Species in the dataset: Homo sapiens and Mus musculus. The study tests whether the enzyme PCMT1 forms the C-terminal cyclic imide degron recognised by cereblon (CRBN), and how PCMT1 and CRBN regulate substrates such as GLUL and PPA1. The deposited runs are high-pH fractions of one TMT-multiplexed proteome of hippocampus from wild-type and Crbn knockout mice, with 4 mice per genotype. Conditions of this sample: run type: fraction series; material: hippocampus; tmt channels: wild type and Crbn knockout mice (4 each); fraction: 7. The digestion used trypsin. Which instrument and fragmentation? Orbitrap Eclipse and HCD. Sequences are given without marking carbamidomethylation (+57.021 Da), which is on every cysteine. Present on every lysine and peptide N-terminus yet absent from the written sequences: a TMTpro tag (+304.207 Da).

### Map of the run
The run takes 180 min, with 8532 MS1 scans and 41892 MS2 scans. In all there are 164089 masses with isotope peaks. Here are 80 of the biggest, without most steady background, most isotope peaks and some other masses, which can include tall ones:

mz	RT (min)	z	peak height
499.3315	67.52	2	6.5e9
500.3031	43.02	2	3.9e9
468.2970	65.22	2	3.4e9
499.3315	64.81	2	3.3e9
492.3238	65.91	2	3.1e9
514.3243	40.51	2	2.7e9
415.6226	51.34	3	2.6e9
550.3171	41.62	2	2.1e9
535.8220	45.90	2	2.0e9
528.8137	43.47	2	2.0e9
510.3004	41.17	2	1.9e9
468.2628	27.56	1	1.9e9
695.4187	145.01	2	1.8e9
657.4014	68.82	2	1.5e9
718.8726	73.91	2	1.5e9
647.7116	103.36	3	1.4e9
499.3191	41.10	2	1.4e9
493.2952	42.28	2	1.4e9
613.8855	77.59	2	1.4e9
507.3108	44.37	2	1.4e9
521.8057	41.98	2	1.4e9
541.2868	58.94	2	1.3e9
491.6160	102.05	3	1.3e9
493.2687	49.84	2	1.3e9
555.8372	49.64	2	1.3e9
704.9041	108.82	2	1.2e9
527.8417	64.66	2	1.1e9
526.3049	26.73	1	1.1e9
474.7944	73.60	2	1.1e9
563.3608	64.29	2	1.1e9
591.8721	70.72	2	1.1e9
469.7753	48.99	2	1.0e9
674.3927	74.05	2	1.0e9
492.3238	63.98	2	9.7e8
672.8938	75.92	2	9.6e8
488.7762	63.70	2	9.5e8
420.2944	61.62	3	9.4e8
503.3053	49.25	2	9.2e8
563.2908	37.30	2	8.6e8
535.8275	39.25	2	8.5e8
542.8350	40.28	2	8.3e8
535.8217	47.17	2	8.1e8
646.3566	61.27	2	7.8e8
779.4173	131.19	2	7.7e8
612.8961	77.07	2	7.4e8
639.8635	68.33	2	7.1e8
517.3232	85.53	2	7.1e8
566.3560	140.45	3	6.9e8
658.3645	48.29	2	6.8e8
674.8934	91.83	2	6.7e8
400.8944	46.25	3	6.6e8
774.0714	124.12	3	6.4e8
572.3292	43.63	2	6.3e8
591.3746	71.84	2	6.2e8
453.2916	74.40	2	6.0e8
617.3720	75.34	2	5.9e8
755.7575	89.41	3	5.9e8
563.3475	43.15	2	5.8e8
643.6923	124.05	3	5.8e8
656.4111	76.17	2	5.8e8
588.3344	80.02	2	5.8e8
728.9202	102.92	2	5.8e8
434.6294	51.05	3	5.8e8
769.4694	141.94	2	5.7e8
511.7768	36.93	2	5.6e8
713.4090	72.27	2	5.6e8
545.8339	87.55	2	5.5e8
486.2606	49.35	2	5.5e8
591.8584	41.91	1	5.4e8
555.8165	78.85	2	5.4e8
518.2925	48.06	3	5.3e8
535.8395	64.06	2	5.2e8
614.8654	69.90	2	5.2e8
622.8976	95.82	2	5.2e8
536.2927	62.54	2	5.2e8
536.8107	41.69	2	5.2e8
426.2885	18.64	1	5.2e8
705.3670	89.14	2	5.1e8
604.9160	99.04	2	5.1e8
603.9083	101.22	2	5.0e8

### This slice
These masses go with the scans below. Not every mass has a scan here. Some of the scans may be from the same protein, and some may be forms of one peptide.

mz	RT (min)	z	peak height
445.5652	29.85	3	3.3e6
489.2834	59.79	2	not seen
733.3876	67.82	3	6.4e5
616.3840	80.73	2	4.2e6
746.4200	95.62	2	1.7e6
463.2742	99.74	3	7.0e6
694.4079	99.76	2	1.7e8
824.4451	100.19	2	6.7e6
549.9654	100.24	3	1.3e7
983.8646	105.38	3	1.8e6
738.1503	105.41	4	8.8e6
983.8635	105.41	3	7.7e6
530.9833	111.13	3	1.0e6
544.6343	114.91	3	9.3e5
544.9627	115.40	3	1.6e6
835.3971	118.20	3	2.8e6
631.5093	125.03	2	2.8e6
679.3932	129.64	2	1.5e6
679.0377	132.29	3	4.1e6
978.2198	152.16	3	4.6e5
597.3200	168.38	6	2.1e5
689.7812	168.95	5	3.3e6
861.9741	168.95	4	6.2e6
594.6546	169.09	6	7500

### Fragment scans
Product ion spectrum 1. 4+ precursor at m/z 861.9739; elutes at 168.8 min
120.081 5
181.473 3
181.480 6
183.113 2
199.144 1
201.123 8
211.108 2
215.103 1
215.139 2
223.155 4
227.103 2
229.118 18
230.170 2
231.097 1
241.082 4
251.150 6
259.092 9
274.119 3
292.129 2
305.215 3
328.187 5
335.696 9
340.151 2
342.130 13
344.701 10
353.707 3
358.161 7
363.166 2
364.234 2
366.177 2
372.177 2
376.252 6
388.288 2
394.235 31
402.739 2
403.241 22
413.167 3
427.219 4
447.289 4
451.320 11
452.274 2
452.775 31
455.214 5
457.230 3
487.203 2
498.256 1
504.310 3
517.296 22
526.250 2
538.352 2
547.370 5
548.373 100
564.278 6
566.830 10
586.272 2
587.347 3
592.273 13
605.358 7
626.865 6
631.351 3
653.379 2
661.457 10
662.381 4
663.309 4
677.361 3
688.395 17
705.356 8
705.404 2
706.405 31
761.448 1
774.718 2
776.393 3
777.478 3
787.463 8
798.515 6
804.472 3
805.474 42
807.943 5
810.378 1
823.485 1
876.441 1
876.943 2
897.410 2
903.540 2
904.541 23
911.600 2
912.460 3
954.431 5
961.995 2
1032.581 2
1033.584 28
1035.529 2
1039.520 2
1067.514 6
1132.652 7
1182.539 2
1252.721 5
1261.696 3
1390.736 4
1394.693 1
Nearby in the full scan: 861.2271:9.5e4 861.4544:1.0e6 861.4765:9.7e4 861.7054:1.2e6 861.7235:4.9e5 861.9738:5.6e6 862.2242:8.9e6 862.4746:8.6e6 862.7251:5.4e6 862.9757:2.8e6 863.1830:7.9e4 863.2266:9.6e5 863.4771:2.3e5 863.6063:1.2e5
Call: AAGTTVVEVEEIVDIGSFAPEDIHIPK, probability 0.99
Peak assignments: y2 at 548.37, b6 at 805.47, b5 at 706.41, b8 at 1033.58, b7 at 904.54, internal VE at 229.12, b5-H2O at 688.40, internal PEDIH at 592.27, internal PED at 342.13, y1 at 451.32, y3 at 661.46, internal EE at 259.09, b6-H2O at 787.46, internal TV at 201.12, internal PEDIHI at 705.36, internal EVE at 358.16, b4 at 605.36, b9 at 1132.65, y4 at 798.52, y8++ at 626.87, internal IH at 251.15, b1 at 376.25, y8 at 1252.72, y12++ at 807.94, internal VVE at 328.19, internal PEDI at 455.21, imm. F at 120.08, internal IH-CO at 223.16, y9++ at 662.38, b2 at 447.29, internal EE-H2O at 241.08, b11 at 1390.74, internal GSF-H2O at 274.12, b10 at 1261.70, internal APED at 413.17, a6 at 777.48, internal VEVE at 457.23, b4-H2O at 587.35, b3 at 504.31, tag ion at 305.22, internal EVEE at 487.20, internal EVE-H2O at 340.15, internal TV-H2O at 183.11, internal GSFA at 363.17, internal VE-H2O at 211.11, internal DIH at 366.18, internal PE at 227.10, internal IHI at 364.23, internal GSF at 292.13, y5 at 911.60, y9-H2O++ at 653.38, internal EEI at 372.18, internal VV at 199.14, internal EE-CO at 231.10, internal VD at 215.10

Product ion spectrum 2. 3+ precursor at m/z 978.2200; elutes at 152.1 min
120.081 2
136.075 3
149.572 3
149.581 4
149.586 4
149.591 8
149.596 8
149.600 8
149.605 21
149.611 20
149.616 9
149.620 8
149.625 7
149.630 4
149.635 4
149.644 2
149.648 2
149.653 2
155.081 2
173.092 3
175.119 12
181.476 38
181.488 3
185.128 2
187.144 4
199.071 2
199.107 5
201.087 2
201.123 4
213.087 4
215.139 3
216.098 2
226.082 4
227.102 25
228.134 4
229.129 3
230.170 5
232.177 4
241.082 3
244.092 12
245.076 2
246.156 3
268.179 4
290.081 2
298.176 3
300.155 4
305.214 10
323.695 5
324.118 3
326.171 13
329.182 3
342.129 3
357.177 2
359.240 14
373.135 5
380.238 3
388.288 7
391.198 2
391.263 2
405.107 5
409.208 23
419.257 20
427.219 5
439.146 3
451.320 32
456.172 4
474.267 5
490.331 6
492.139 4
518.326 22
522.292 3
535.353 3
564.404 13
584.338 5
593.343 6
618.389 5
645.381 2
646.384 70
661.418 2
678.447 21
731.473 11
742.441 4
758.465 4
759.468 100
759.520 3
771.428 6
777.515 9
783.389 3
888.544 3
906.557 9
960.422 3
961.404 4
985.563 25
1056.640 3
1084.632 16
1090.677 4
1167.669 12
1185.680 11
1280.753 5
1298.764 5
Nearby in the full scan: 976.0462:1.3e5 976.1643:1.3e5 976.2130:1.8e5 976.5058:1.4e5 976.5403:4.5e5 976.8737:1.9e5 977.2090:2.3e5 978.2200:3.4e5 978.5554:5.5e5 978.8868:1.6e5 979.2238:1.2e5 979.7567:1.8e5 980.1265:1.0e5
Call: NVQLPEVTINEETALAEVNLK, probability 0.99
Peak assignments: b4 at 759.47, b3 at 646.38, y1 at 451.32, b6 at 985.56, internal PE at 227.10, b2 at 518.33, y3 at 678.45, b1 at 419.26, b7 at 1084.63, y2 at 564.40, internal PEV at 326.17, b8-H2O at 1167.67, internal NE at 244.09, a4 at 731.47, b8 at 1185.68, tag ion at 305.21, y5 at 906.56, y4 at 777.52, a2 at 490.33, internal PE-CO at 199.11, internal PEVT at 427.22, a3 at 618.39, internal NEE at 373.14, b9 at 1298.76, b9-H2O at 1280.75, internal VT at 201.12, internal TI-CO at 187.14, internal NE-H2O at 226.08, b4-NH3 at 742.44, y7 at 1090.68, internal AEV at 300.16, internal VQ at 228.13, a7 at 1056.64, internal TIN at 329.18, y5-H2O at 888.54, internal TA at 173.09, internal TI at 215.14, internal AL at 185.13, y3-NH3 at 661.42, internal AE at 201.09, internal NE-CO at 216.10, a1 at 391.26, internal TA-H2O at 155.08, internal INE at 357.18

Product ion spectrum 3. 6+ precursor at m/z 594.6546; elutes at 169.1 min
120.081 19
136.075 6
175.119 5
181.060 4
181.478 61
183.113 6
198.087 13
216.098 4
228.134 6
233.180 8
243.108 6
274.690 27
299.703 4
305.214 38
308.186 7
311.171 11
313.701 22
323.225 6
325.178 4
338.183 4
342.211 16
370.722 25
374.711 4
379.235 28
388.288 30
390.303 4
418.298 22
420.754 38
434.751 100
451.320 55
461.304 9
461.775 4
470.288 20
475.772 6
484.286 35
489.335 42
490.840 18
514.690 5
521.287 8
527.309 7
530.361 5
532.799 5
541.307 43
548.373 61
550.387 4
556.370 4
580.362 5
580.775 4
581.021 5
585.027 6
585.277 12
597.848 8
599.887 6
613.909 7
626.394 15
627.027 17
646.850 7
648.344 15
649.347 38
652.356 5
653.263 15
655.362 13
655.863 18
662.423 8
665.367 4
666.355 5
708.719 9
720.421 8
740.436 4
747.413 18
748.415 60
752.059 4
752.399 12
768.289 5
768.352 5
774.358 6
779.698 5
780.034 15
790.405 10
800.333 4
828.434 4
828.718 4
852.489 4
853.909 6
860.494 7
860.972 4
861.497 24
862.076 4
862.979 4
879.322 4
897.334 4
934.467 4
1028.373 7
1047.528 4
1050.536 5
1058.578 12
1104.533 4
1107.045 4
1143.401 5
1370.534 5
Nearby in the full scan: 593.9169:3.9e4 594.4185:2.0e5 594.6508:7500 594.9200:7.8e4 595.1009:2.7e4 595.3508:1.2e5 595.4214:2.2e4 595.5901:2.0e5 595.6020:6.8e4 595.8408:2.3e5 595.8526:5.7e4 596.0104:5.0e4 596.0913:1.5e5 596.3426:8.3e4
Call: LAHGGQVNLDMEDHRDEDFVKPK, probability 0.99
Peak assignments: b6++ at 434.75, y2 at 548.37, y1 at 451.32, b8++ at 541.31, b2 at 489.34, tag ion at 305.21, b7++ at 484.29, y2++ at 274.69, b5++ at 370.72, b3++ at 313.70, b1 at 418.30, imm. F at 120.08, b10++ isotope at 655.86, y3++ at 490.84, y10+++ at 627.03, b4++ at 342.21, b3 at 626.39, b18+++ isotope at 780.03, b10++ at 655.36, y14+++ at 790.41, y6-H2O++ at 662.42, b9++ at 597.85, y5++ at 613.91, b10-NH3++ at 646.85, internal GGQ at 243.11, internal QV at 228.13, b7-NH3++ at 475.77, b18+++ at 779.70, y2-H2O at 530.36, b5 at 740.44, b19+++ at 828.72, y11+++ at 665.37, a1 at 390.30, y13+++ at 752.06

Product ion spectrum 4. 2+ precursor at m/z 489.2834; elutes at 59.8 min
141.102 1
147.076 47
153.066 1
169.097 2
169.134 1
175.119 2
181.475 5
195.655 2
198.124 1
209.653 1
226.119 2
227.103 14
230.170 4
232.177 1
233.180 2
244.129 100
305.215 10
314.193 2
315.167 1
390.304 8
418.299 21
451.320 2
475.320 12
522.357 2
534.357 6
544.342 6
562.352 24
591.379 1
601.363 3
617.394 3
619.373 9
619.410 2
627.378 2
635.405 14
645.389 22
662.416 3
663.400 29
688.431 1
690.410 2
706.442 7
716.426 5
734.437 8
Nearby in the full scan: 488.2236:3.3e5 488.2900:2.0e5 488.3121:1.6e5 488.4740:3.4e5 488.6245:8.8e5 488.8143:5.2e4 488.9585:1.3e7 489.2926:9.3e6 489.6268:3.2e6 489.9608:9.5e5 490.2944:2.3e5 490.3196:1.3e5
Call: LGSTAPQ, probability 0.99
Peak assignments: y2 at 244.13, y1 at 147.08, b4 at 663.40, b3 at 562.35, b4-H2O at 645.39, b1 at 418.30, y2-NH3 at 227.10, a4 at 635.41, b2 at 475.32, tag ion at 305.22, a1 at 390.30, b5 at 734.44, a5 at 706.44, b3-H2O at 544.34, a3 at 534.36, b5-H2O at 716.43, y2-H2O at 226.12, internal AP at 169.10, y3 at 315.17, internal AP-CO at 141.10

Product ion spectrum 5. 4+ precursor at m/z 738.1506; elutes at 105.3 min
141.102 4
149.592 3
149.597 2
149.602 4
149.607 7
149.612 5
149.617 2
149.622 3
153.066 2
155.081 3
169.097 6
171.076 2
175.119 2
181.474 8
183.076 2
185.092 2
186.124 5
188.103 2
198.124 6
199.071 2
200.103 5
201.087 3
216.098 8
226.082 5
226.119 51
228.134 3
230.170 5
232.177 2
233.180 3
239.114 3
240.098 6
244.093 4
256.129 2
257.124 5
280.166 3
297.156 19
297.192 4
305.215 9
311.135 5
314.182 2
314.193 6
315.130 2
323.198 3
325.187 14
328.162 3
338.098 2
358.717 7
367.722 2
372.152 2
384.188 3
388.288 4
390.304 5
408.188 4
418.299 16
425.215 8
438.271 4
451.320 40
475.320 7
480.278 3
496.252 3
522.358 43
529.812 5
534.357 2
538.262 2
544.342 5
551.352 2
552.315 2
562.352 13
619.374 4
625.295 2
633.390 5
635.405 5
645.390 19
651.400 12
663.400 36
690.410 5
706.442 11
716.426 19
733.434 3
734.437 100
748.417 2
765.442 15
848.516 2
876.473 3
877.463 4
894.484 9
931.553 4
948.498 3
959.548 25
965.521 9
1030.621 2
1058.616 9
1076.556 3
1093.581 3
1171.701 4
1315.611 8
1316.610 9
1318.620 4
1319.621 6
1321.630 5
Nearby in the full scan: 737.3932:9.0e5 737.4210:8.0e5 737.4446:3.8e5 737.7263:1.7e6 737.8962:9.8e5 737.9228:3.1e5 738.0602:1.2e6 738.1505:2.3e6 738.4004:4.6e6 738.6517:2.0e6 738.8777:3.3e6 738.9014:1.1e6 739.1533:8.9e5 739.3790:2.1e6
Compared with scan 4, this peptide measures about 1972.02 Da heavier. Shared peaks include that scan's b1, b2, b3, b4 and b5.
Call: LGSTAPQVLNTSSPAQQAENEAK, probability 0.99
Peak assignments: b5 at 734.44, internal PQ at 226.12, y2 at 522.36, y1 at 451.32, b4 at 663.40, b7 at 959.55, b4-H2O at 645.39, internal APQ at 297.16, b5-H2O at 716.43, b1 at 418.30, y4 at 765.44, internal PQV at 325.19, b3 at 562.35, y3 at 651.40, a5 at 706.44, b8 at 1058.62, y5 at 894.48, tag ion at 305.22, y6 at 965.52, internal NT at 216.10, internal PAQQ at 425.22, b2 at 475.32, internal AP at 169.10, internal PQ-CO at 198.12, internal QQ at 257.12, a4 at 635.41, a1 at 390.30, internal EN-H2O at 226.08, y3-H2O at 633.39, internal AQ at 200.10, b3-H2O at 544.34, b9 at 1171.70, y5-NH3 at 877.46, internal EN at 244.09, a7 at 931.55, internal AP-CO at 141.10, internal PQVL at 438.27, internal PAQQA at 496.25, y7 at 1093.58, y6-NH3 at 948.50, internal QV at 228.13, internal AE at 201.09, internal SPAQ at 384.19, y7-NH3 at 1076.56, y5-H2O at 876.47, internal AQQ at 328.16, internal SP at 185.09, a8 at 1030.62, internal AE-H2O at 183.08, y4-NH3 at 748.42, internal SPA at 256.13, internal PAQQAE at 625.30, internal PQVLN at 552.32, a3 at 534.36, internal NT-CO at 188.10, internal AEN at 315.13

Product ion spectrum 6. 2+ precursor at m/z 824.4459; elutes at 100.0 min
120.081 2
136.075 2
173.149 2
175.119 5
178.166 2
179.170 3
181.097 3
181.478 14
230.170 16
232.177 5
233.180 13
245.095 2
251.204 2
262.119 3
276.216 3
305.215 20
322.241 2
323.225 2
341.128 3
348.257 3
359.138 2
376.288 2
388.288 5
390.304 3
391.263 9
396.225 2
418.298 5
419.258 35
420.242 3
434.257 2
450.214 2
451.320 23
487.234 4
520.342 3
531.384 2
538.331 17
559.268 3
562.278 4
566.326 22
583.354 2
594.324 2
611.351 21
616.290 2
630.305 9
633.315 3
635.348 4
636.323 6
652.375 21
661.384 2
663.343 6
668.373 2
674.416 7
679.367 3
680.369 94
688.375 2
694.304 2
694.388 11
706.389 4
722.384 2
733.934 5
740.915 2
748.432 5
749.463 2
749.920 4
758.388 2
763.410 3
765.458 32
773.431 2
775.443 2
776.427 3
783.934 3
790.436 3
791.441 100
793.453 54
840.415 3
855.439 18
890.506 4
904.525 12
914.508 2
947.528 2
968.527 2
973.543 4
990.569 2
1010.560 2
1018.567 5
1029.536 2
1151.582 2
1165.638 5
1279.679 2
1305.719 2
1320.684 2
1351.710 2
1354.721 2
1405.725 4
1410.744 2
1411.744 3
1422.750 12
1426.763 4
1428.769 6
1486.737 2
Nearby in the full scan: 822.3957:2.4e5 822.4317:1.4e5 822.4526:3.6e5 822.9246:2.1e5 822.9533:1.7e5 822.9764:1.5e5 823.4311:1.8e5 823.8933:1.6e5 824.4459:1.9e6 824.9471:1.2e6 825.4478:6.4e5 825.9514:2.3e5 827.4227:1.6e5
Call: NFNLPM[Oxidation]CK, probability 0.99
Peak assignments: y4-CH4SO at 791.44, b3 at 680.37, b4 at 793.45, b1 at 419.26, a4 at 765.46, y1 at 451.32, b2 at 566.33, a3 at 652.38, y2 at 611.35, tag ion at 305.22, y4 at 855.44, a2 at 538.33, y5-CH4SO at 904.53, y3-CH4SO at 694.39, a1 at 391.26, b3-NH3 at 663.34, y6-CH4SO at 1018.57, y7-CH4SO at 1165.64, b6-CH4SO at 973.54, b5 at 890.51, internal FN at 262.12, b4-NH3 at 776.43, internal PM[Oxidation] at 245.10, imm. F at 120.08, y5 at 968.53, y2-NH3 at 594.32, y3 at 758.39, b4-H2O at 775.44

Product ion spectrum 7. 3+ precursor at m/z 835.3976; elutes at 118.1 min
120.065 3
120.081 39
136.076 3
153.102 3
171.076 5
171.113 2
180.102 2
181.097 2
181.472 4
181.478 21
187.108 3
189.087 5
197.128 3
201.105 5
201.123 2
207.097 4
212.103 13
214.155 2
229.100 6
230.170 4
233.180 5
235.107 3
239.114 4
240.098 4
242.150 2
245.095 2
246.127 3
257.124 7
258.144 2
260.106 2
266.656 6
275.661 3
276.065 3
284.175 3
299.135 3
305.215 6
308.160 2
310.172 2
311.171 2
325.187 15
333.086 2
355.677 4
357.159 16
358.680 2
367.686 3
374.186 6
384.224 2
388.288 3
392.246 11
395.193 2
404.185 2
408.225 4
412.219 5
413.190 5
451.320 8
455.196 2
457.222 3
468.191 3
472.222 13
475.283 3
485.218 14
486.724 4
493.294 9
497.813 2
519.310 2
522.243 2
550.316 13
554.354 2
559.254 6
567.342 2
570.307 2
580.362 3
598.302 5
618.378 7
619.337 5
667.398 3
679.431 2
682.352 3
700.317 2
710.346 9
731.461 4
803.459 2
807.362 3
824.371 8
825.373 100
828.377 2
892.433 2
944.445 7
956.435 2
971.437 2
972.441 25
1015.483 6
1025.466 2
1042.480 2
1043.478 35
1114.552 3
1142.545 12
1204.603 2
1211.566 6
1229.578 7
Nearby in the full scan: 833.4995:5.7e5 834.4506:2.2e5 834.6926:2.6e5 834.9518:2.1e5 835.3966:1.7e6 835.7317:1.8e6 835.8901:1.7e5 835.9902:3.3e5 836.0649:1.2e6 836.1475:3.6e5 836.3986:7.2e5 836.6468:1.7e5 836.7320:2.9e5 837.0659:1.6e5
Call: STGCDFAVSPNLM[Oxidation]PMQQIST, probability 0.60 or STGCDFAVSPNLMPM[Oxidation]QQIST, probability 0.40
Peak assignments (best match): b5 at 825.37, imm. F at 120.08, b7 at 1043.48, b6 at 972.44, internal PMQ at 357.16, internal PNL at 325.19, internal PMQQ at 485.22, internal PN at 212.10, internal PNLM[Oxidation] at 472.22, b3 at 550.32, b8 at 1142.55, b1 at 392.25, b4 at 710.35, b2 at 493.29, internal QQ at 257.12, a6 at 944.45, b9 at 1229.58, internal PM at 229.10, tag ion at 305.22, a7 at 1015.48, b9-H2O at 1211.57, y2-H2O at 189.09, internal PM-CO at 201.11, internal SPNL at 412.22, internal PMQQI at 598.30, y2 at 207.10, a4 at 682.35, internal CD at 276.07, b2-H2O at 475.28, a8 at 1114.55, y1 at 120.07, internal SPN at 299.14, internal VS at 187.11, b5-H2O at 807.36, internal M[Oxidation]P at 245.10, internal QI-CO at 214.16, internal AV at 171.11, internal MQ at 260.11, internal IS at 201.12, internal PNLM[Oxidation]PM at 700.32, internal QI at 242.15, internal GCD at 333.09, b7-H2O at 1025.47, internal AVS at 258.14

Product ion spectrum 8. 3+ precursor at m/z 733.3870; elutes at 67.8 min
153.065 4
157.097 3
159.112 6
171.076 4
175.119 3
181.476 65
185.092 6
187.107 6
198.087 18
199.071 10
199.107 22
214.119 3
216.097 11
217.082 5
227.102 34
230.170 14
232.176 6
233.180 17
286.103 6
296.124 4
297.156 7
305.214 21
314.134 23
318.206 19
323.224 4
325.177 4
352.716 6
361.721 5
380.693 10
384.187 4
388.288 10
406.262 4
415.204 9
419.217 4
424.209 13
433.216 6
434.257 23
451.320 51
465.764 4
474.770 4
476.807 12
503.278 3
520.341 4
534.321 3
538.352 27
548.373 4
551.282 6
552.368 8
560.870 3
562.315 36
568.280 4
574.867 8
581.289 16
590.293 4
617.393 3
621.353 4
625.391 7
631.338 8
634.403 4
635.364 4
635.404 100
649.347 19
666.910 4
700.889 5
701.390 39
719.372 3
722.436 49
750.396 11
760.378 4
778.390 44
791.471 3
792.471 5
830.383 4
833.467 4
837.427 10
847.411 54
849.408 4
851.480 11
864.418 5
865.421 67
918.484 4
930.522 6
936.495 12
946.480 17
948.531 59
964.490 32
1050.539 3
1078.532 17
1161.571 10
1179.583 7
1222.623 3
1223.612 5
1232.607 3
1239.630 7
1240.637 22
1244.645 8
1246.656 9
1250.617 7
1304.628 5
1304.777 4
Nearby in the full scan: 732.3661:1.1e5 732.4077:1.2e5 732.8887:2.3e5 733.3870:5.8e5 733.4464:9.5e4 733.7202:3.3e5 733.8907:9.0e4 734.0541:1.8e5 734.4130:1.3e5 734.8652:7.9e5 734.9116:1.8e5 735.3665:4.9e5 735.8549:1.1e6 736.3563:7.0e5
Call: EQSESVNTAPESPSK, probability 0.99
Peak assignments: y3 at 635.40, b5 at 865.42, y6 at 948.53, b5-H2O at 847.41, y1 at 451.32, y4 at 722.44, b4 at 778.39, b2 at 562.32, internal PE at 227.10, b6 at 964.49, y2 at 538.35, b1 at 434.26, internal PES at 314.13, internal PE-CO at 199.11, tag ion at 305.21, y3++ at 318.21, b3 at 649.35, internal QS-H2O at 198.09, b6-H2O at 946.48, b7 at 1078.53, a6 at 936.50, a4 at 750.40, y5 at 851.48, internal QS at 216.10, internal SE-H2O at 199.07, b8-H2O at 1161.57, a5 at 837.43, b3-H2O at 631.34, b9 at 1250.62, b8 at 1179.58, y6-H2O at 930.52, internal SP at 185.09, internal SV-CO at 159.11, y4-H2O++ at 352.72, internal SV at 187.11, y4++ at 361.72, internal SE at 217.08, y2-H2O at 520.34, internal PES-H2O at 296.12, y6++ at 474.77, y5-H2O at 833.47, y6-H2O++ at 465.76, b4-H2O at 760.38, a3 at 621.35, internal NTAP at 384.19, a1 at 406.26, a2 at 534.32, y3-H2O at 617.39, a7 at 1050.54, a9 at 1222.62, internal SP-CO at 157.10, b9-H2O at 1232.61, internal VN at 214.12

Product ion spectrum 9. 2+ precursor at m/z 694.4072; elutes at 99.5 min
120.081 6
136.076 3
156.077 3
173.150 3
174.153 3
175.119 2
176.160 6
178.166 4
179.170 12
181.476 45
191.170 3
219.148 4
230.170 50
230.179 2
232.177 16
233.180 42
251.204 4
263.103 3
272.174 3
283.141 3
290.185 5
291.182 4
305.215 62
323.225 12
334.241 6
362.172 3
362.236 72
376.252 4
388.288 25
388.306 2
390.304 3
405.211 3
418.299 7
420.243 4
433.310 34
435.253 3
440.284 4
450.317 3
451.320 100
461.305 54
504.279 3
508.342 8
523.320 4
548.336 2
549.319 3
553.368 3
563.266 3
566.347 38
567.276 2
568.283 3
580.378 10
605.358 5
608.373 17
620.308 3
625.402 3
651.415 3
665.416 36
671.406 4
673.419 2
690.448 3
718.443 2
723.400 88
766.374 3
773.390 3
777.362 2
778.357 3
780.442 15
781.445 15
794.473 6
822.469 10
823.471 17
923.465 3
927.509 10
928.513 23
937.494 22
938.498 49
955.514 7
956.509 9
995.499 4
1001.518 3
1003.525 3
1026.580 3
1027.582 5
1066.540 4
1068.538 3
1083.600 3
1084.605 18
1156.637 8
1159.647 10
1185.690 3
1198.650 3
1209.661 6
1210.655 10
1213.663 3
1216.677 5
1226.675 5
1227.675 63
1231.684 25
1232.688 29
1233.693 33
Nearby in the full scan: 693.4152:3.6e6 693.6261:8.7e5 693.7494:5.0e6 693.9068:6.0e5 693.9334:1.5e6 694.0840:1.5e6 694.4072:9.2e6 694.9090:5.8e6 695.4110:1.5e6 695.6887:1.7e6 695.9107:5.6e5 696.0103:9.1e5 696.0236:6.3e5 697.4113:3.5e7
Call: GVFDVDK, probability 0.99
Peak assignments: y1 at 451.32, b4 at 723.40, b1 at 362.24, tag ion at 305.22, b2 at 461.31, y2 at 566.35, y3 at 665.42, a2 at 433.31, b6 at 937.49, b3 at 608.37, y4 isotope at 781.45, y4 at 780.44, b5 at 822.47, y5 at 927.51, a3 at 580.38, a1 at 334.24, imm. F at 120.08, a5 at 794.47, internal FD at 263.10, y2-NH3 at 549.32, internal VFD at 362.17, y6 at 1026.58, y2-H2O at 548.34

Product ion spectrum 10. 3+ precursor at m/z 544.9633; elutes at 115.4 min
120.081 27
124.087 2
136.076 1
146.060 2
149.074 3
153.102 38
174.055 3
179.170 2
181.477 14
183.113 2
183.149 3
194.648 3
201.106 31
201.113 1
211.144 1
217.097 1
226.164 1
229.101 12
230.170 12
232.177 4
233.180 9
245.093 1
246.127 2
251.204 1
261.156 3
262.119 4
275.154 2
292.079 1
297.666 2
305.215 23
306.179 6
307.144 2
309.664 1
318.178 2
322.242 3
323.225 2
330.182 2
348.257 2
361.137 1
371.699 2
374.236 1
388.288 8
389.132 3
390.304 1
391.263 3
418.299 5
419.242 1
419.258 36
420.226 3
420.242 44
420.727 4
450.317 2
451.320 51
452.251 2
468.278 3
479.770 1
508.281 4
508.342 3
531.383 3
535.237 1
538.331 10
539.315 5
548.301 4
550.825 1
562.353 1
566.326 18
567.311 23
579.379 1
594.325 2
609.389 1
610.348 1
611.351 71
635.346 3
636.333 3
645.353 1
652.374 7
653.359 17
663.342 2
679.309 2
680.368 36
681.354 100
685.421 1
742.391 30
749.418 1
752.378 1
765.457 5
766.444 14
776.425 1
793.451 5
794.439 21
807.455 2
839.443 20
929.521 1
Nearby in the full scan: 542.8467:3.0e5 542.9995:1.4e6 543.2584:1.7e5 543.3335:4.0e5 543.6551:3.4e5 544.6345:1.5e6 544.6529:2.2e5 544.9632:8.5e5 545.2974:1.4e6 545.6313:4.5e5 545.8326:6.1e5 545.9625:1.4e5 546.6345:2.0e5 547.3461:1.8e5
Call: N[Deamidated]FNLPMCK, probability 0.55 or NFN[Deamidated]LPMCK, probability 0.40
Peak assignments (best match): b3 at 681.35, y2 at 611.35, y1 at 451.32, b1 at 420.24, internal PM-CO at 201.11, y3 at 742.39, imm. F at 120.08, b2 at 567.31, tag ion at 305.22, b4 at 794.44, y4 at 839.44, a3 at 653.36, a4 at 766.44, internal PM at 229.10, y2++ at 306.18, a2 at 539.32, internal FN at 262.12, y4++ at 420.23, internal PMC at 389.13, internal LP-CO at 183.15, b3-H2O at 663.34, y2-NH3 at 594.33, y3++ at 371.70, y2-NH3++ at 297.67, internal MC at 292.08, b4-H2O at 776.43, y1++ at 226.16, internal LP at 211.14

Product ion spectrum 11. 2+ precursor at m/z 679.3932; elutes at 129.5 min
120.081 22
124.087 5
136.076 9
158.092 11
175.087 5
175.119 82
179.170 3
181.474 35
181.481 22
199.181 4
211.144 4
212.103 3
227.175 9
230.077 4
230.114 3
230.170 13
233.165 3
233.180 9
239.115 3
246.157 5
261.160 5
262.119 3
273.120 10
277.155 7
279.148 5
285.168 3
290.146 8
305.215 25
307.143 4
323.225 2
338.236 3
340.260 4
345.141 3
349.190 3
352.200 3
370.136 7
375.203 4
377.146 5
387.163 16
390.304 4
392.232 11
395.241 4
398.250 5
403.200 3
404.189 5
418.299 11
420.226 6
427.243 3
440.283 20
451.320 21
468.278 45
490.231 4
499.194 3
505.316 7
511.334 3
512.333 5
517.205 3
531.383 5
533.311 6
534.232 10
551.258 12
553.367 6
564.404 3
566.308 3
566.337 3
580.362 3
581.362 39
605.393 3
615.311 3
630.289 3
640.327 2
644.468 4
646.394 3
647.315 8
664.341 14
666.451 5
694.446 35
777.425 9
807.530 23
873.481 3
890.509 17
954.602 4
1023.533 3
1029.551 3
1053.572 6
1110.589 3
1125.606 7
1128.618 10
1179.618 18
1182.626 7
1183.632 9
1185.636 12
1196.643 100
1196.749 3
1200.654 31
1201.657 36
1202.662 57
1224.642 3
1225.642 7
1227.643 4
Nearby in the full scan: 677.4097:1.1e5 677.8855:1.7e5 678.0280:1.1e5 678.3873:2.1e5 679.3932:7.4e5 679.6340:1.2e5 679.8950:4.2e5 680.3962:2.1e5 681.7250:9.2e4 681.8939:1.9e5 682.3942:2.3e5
Call: YLILFNDR, probability 0.99
Peak assignments: y1 at 175.12, b1 at 468.28, b2 at 581.36, b3 at 694.45, tag ion at 305.22, b4 at 807.53, imm. F at 120.08, a1 at 440.28, y7 at 890.51, y3-NH3 at 387.16, y5 at 664.34, y4 at 551.26, y1-NH3 at 158.09, y4-NH3 at 534.23, y2-NH3 at 273.12, y6 at 777.43, imm. Y at 136.08, y5-NH3 at 647.32, y2 at 290.15, a2 at 553.37, y3 at 404.19, a3 at 666.45, internal FND at 377.15, internal LFN at 375.20, internal LIL at 340.26, b5 at 954.60, internal LFND at 490.23, y7-NH3 at 873.48

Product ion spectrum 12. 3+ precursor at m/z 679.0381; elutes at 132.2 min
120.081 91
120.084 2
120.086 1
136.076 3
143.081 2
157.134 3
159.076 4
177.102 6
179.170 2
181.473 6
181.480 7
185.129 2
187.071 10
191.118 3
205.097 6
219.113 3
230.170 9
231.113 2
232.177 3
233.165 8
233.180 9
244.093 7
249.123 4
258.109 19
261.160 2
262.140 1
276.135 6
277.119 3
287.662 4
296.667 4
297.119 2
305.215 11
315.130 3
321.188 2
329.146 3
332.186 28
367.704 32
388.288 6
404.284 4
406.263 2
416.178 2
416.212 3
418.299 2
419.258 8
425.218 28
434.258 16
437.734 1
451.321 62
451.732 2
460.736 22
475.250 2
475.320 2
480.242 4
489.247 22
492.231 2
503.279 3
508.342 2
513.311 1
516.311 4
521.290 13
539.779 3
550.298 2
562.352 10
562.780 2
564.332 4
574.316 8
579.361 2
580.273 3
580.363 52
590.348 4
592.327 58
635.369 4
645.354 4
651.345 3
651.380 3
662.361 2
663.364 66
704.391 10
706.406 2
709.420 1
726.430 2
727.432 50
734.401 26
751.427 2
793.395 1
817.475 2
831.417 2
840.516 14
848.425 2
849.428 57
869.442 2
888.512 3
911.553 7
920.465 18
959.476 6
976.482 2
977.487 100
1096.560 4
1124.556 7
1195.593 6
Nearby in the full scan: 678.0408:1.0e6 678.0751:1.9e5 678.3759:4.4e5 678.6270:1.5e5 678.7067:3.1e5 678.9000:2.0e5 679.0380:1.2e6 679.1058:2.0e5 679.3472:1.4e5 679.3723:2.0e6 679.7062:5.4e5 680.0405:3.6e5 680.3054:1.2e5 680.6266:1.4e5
Call: ESAAADAGFALFEK, probability 0.99
Peak assignments: b8 at 977.49, imm. F at 120.08, b4 at 663.36, y1 at 451.32, b3 at 592.33, b6 at 849.43, y2 at 580.36, y3 at 727.43, b5 at 734.40, internal AAD at 258.11, b7 at 920.47, b1 at 434.26, y4 at 840.52, b2 at 521.29, tag ion at 305.22, internal AD at 187.07, y2-H2O at 562.35, internal LF-CO at 233.17, b3-H2O at 574.32, y5 at 911.55, b9 at 1124.56, internal DAG at 244.09, b8-H2O at 959.48, internal GF at 205.10, internal AGF at 276.14, b10 at 1195.59, internal GF-CO at 177.10, b4-H2O at 645.35, a9 at 1096.56, internal FE-CO at 249.12, a4 at 635.37, a3 at 564.33, internal SA at 159.08, internal FE at 277.12, internal ADAG at 315.13, b2-H2O at 503.28, internal FA at 219.11, internal AL-CO at 157.13, internal FA-CO at 191.12, internal AAAD at 329.15, a1 at 406.26, a5 at 706.41, internal AA at 143.08, internal LF at 261.16, internal AL at 185.13, b6-H2O at 831.42, y3-H2O at 709.42

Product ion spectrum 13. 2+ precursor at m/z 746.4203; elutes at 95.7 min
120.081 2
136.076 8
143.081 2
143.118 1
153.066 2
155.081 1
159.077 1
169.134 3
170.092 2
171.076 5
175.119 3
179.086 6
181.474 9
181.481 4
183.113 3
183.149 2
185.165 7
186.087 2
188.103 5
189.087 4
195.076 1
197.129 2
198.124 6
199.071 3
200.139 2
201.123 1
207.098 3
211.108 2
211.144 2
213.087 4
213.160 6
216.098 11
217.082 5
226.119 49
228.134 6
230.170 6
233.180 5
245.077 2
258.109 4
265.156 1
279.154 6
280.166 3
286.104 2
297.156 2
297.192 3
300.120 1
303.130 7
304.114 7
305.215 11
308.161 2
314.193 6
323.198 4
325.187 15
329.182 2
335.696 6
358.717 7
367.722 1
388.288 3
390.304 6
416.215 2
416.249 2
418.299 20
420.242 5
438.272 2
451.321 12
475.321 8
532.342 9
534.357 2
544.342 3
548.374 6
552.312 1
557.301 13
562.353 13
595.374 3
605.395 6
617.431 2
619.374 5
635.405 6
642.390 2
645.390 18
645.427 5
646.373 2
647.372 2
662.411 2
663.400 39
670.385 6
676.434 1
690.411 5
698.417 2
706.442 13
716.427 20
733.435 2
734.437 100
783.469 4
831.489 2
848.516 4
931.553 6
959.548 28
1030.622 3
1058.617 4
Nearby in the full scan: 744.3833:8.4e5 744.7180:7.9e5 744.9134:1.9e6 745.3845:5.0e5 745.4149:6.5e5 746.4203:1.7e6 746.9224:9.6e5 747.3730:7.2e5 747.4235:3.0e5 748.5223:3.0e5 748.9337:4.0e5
Compared with scan 4, the neutral mass is about 514.27 Da heavier. The peaks in common include that scan's b1, b2, b3, b4 and b5.
Call: LGSTAPQVLNTS, probability 0.99
Peak assignments: b5 at 734.44, internal PQ at 226.12, b4 at 663.40, b7 at 959.55, b1 at 418.30, b5-H2O at 716.43, b4-H2O at 645.39, internal PQV at 325.19, b3 at 562.35, a5 at 706.44, tag ion at 305.22, internal NT at 216.10, b2 at 475.32, y3-H2O at 303.13, y3-NH3 at 304.11, internal VL-CO at 185.17, a7 at 931.55, internal QV at 228.13, a4 at 635.41, internal PQ-CO at 198.12, internal VL at 213.16, a1 at 390.30, internal NT-CO at 188.10, b8 at 1058.62, y2-H2O at 189.09, a8 at 1030.62, y2 at 207.10, b3-H2O at 544.34, internal PQVL at 438.27, internal LNT at 329.18, a3 at 534.36, y4-H2O at 416.22, internal QV-CO at 200.14, internal APQ at 297.16, b6 at 831.49, internal PQVLN at 552.31

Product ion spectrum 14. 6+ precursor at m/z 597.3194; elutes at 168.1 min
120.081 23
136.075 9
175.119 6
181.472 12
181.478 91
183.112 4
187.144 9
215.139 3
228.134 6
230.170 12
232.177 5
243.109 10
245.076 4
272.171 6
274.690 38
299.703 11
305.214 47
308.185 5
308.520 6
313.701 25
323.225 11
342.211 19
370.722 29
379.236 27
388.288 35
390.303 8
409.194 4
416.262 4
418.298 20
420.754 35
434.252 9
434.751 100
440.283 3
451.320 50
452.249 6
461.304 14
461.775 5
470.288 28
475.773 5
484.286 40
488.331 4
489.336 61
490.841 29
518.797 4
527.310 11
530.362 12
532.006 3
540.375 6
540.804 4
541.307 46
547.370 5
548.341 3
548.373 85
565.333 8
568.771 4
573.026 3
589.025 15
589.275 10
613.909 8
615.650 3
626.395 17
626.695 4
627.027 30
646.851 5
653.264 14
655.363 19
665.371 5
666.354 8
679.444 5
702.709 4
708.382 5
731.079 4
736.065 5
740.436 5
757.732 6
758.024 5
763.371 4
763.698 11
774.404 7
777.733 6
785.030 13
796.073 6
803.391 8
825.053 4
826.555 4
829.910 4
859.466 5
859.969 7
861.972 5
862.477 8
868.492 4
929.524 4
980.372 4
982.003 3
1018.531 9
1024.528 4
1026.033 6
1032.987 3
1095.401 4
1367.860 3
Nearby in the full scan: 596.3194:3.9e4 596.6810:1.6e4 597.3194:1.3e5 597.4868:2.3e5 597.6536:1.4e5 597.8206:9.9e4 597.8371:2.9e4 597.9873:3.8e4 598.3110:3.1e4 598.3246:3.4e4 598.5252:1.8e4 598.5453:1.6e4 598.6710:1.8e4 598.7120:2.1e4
Against scan 3, the neutral mass is about 15.99 Da heavier. The peaks in common include scan 3's b10++, y1, y2, y2++, y3++, y5++, y10+++ and y11+++. Shifted by that mass, divided by the ion's charge: that scan's b18+++ to 785.03.
Call: LAHGGQVNLDM[Oxidation]EDHRDEDFVKPK, probability 0.99
Peak assignments: b6++ at 434.75, y2 at 548.37, b2 at 489.34, y1 at 451.32, tag ion at 305.21, b8++ at 541.31, b7++ at 484.29, y2++ at 274.69, y10+++ at 627.03, b5++ at 370.72, y3++ at 490.84, b3++ at 313.70, imm. F at 120.08, b1 at 418.30, b10++ at 655.36, b4++ at 342.21, b3 at 626.40, b18+++ at 785.03, y2-H2O at 530.36, internal GGQ at 243.11, a1 at 390.30, y5++ at 613.91, y4++ at 540.38, internal QV at 228.13, b5 at 740.44, b10-NH3++ at 646.85, internal FVK at 679.44, b7-NH3++ at 475.77, y11+++ at 665.37, y12+++ at 708.38, b6 at 868.49, internal ED at 245.08, internal DHR at 409.19

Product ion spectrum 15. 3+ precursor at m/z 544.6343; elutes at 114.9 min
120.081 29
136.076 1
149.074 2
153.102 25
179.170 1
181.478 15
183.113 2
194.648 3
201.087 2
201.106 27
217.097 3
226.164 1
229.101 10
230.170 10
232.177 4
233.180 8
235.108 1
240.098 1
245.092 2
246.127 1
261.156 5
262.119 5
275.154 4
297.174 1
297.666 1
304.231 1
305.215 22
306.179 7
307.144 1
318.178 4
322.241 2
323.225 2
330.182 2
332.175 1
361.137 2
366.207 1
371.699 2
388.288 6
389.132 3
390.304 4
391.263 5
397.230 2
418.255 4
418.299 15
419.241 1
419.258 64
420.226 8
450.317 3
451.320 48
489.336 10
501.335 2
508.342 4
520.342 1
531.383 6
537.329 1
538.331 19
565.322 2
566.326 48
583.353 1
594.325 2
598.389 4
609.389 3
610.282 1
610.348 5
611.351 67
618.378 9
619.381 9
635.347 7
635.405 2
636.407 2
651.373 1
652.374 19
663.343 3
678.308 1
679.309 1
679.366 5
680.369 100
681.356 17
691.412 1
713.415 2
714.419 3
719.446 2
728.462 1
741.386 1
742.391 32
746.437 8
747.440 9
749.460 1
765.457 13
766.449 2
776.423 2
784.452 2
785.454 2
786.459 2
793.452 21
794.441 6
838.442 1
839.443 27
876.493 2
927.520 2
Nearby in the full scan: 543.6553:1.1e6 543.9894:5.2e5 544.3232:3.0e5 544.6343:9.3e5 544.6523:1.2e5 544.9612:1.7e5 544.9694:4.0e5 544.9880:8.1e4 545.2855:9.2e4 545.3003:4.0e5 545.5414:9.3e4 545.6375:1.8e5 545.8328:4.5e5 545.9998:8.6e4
Against scan 6, this peptide measures about 16.00 Da lighter. Shared peaks include scan 6's b1, b2, b3, b4, y1 and y2. Shifted by that mass: scan 6's y3 to 742.39, y4 to 839.44.
Call: NFNLPMCK, probability 0.99
Peak assignments: b3 at 680.37, y2 at 611.35, b1 at 419.26, b2 at 566.33, y1 at 451.32, y3 at 742.39, imm. F at 120.08, internal PM-CO at 201.11, y4 at 839.44, tag ion at 305.22, b4 at 793.45, a2 at 538.33, a3 at 652.37, a4 at 765.46, internal PM at 229.10, y4++ at 420.23, y2++ at 306.18, a1 at 391.26, internal FN at 262.12, b3-NH3 at 663.34, internal PMC at 389.13, y2-NH3 at 594.33, y3++ at 371.70, b4-NH3 at 776.42, y1++ at 226.16, y2-NH3++ at 297.67
Apparently also in the isolation window: IAEQVADFK, charge 3, m/z 543.66; its peaks: b2 at 489.34, y2 at 598.39, b3 at 618.38, y3 at 713.42, b4 at 746.44, y4 at 784.45

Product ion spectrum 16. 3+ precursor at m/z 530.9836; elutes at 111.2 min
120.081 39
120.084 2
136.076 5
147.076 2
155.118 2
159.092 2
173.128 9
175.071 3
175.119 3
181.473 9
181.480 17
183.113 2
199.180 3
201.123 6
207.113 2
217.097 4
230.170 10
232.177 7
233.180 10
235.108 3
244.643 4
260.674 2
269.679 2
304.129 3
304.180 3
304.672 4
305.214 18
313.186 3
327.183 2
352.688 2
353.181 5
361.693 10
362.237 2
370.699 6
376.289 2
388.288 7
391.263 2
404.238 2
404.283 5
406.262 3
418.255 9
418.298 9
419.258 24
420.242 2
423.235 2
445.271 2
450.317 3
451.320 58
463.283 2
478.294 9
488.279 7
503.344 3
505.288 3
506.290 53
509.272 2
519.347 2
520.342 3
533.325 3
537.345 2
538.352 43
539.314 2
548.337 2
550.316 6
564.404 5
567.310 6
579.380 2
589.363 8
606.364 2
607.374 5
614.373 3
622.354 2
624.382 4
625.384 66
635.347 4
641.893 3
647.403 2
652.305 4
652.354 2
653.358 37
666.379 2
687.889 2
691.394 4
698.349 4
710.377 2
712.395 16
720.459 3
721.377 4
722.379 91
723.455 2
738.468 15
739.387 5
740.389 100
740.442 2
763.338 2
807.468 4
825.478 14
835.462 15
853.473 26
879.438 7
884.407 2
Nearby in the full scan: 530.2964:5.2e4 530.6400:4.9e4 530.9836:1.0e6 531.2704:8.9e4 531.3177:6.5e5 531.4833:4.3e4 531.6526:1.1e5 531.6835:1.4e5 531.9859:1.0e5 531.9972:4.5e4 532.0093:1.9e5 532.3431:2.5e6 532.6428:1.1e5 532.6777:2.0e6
Call: NSFSILSSK, probability 0.99
Peak assignments: b4 at 740.39, b4-H2O at 722.38, y3 at 625.38, y1 at 451.32, b2 at 506.29, y2 at 538.35, imm. F at 120.08, b3 at 653.36, b5 at 853.47, b1 at 419.26, tag ion at 305.21, a4 at 712.40, b5-H2O at 835.46, y4 at 738.47, a5 at 825.48, internal SI-CO at 173.13, a2 at 478.29, b2-H2O at 488.28, internal SI at 201.12, y3-H2O at 607.37, internal SF-H2O at 217.10, b3-H2O at 635.35, internal SF at 235.11, y2-H2O at 520.34, internal SS at 175.07, y4-H2O at 720.46, internal SF-CO at 207.11, internal SS-CO at 147.08, y2-H2O++ at 260.67, internal SI-H2O at 183.11, y2++ at 269.68, a1 at 391.26

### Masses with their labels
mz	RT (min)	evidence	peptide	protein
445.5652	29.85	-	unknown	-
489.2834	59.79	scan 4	LGSTAPQ	Nsfl1c
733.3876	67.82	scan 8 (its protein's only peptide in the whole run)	EQSESVNTAPESPSK	Brap (rests on one peptide)
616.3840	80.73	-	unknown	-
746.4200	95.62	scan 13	LGSTAPQVLNTS	Nsfl1c
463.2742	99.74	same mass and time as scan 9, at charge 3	GVFDVDK	Oxct1
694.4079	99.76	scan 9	GVFDVDK	Oxct1
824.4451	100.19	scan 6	NFNLPM[Oxidation]CK	Oxct1
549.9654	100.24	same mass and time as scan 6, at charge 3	NFNLPM[Oxidation]CK	Oxct1
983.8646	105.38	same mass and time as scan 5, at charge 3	LGSTAPQVLNTSSPAQQAENEAK	Nsfl1c
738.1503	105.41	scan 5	LGSTAPQVLNTSSPAQQAENEAK	Nsfl1c
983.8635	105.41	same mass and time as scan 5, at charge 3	LGSTAPQVLNTSSPAQQAENEAK	Nsfl1c
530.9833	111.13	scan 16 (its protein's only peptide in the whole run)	NSFSILSSK	Sp2 (rests on one peptide)
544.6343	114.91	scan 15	NFNLPMCK	Oxct1
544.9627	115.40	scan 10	N[Deamidated]FNLPMCK (site uncertain)	Oxct1
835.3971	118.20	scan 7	STGCDFAVSPNLM[Oxidation]PMQQIST (site uncertain)	Oxct1
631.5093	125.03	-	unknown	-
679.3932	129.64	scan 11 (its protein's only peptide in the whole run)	YLILFNDR	FGD1 (rests on one peptide)
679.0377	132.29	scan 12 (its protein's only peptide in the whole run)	ESAAADAGFALFEK	Rbm5 (rests on one peptide)
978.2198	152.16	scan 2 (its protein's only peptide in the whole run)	NVQLPEVTINEETALAEVNLK	Exosc8 (rests on one peptide)
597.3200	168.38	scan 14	LAHGGQVNLDM[Oxidation]EDHRDEDFVKPK	Nsfl1c
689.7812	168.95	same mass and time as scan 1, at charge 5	AAGTTVVEVEEIVDIGSFAPEDIHIPK	Oxct1
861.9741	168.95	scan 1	AAGTTVVEVEEIVDIGSFAPEDIHIPK	Oxct1
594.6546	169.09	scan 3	LAHGGQVNLDMEDHRDEDFVKPK	Nsfl1c

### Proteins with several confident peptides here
- Scans 1, 6, 7, 9, 10 and 15: 4 peptides of Succinyl-CoA:3-ketoacid coenzyme A transferase 1, mitochondrial (Oxct1, Q9D0K2). These scans cover residues 229-263, 474-480 and 501-520 of its 520 residues.
- Scans 3, 4, 5, 13 and 14: 4 peptides of NSFL1 cofactor p47 (Nsfl1c, Q9CZ44). These scans cover residues 225-247 and 260-282 of its 370 residues.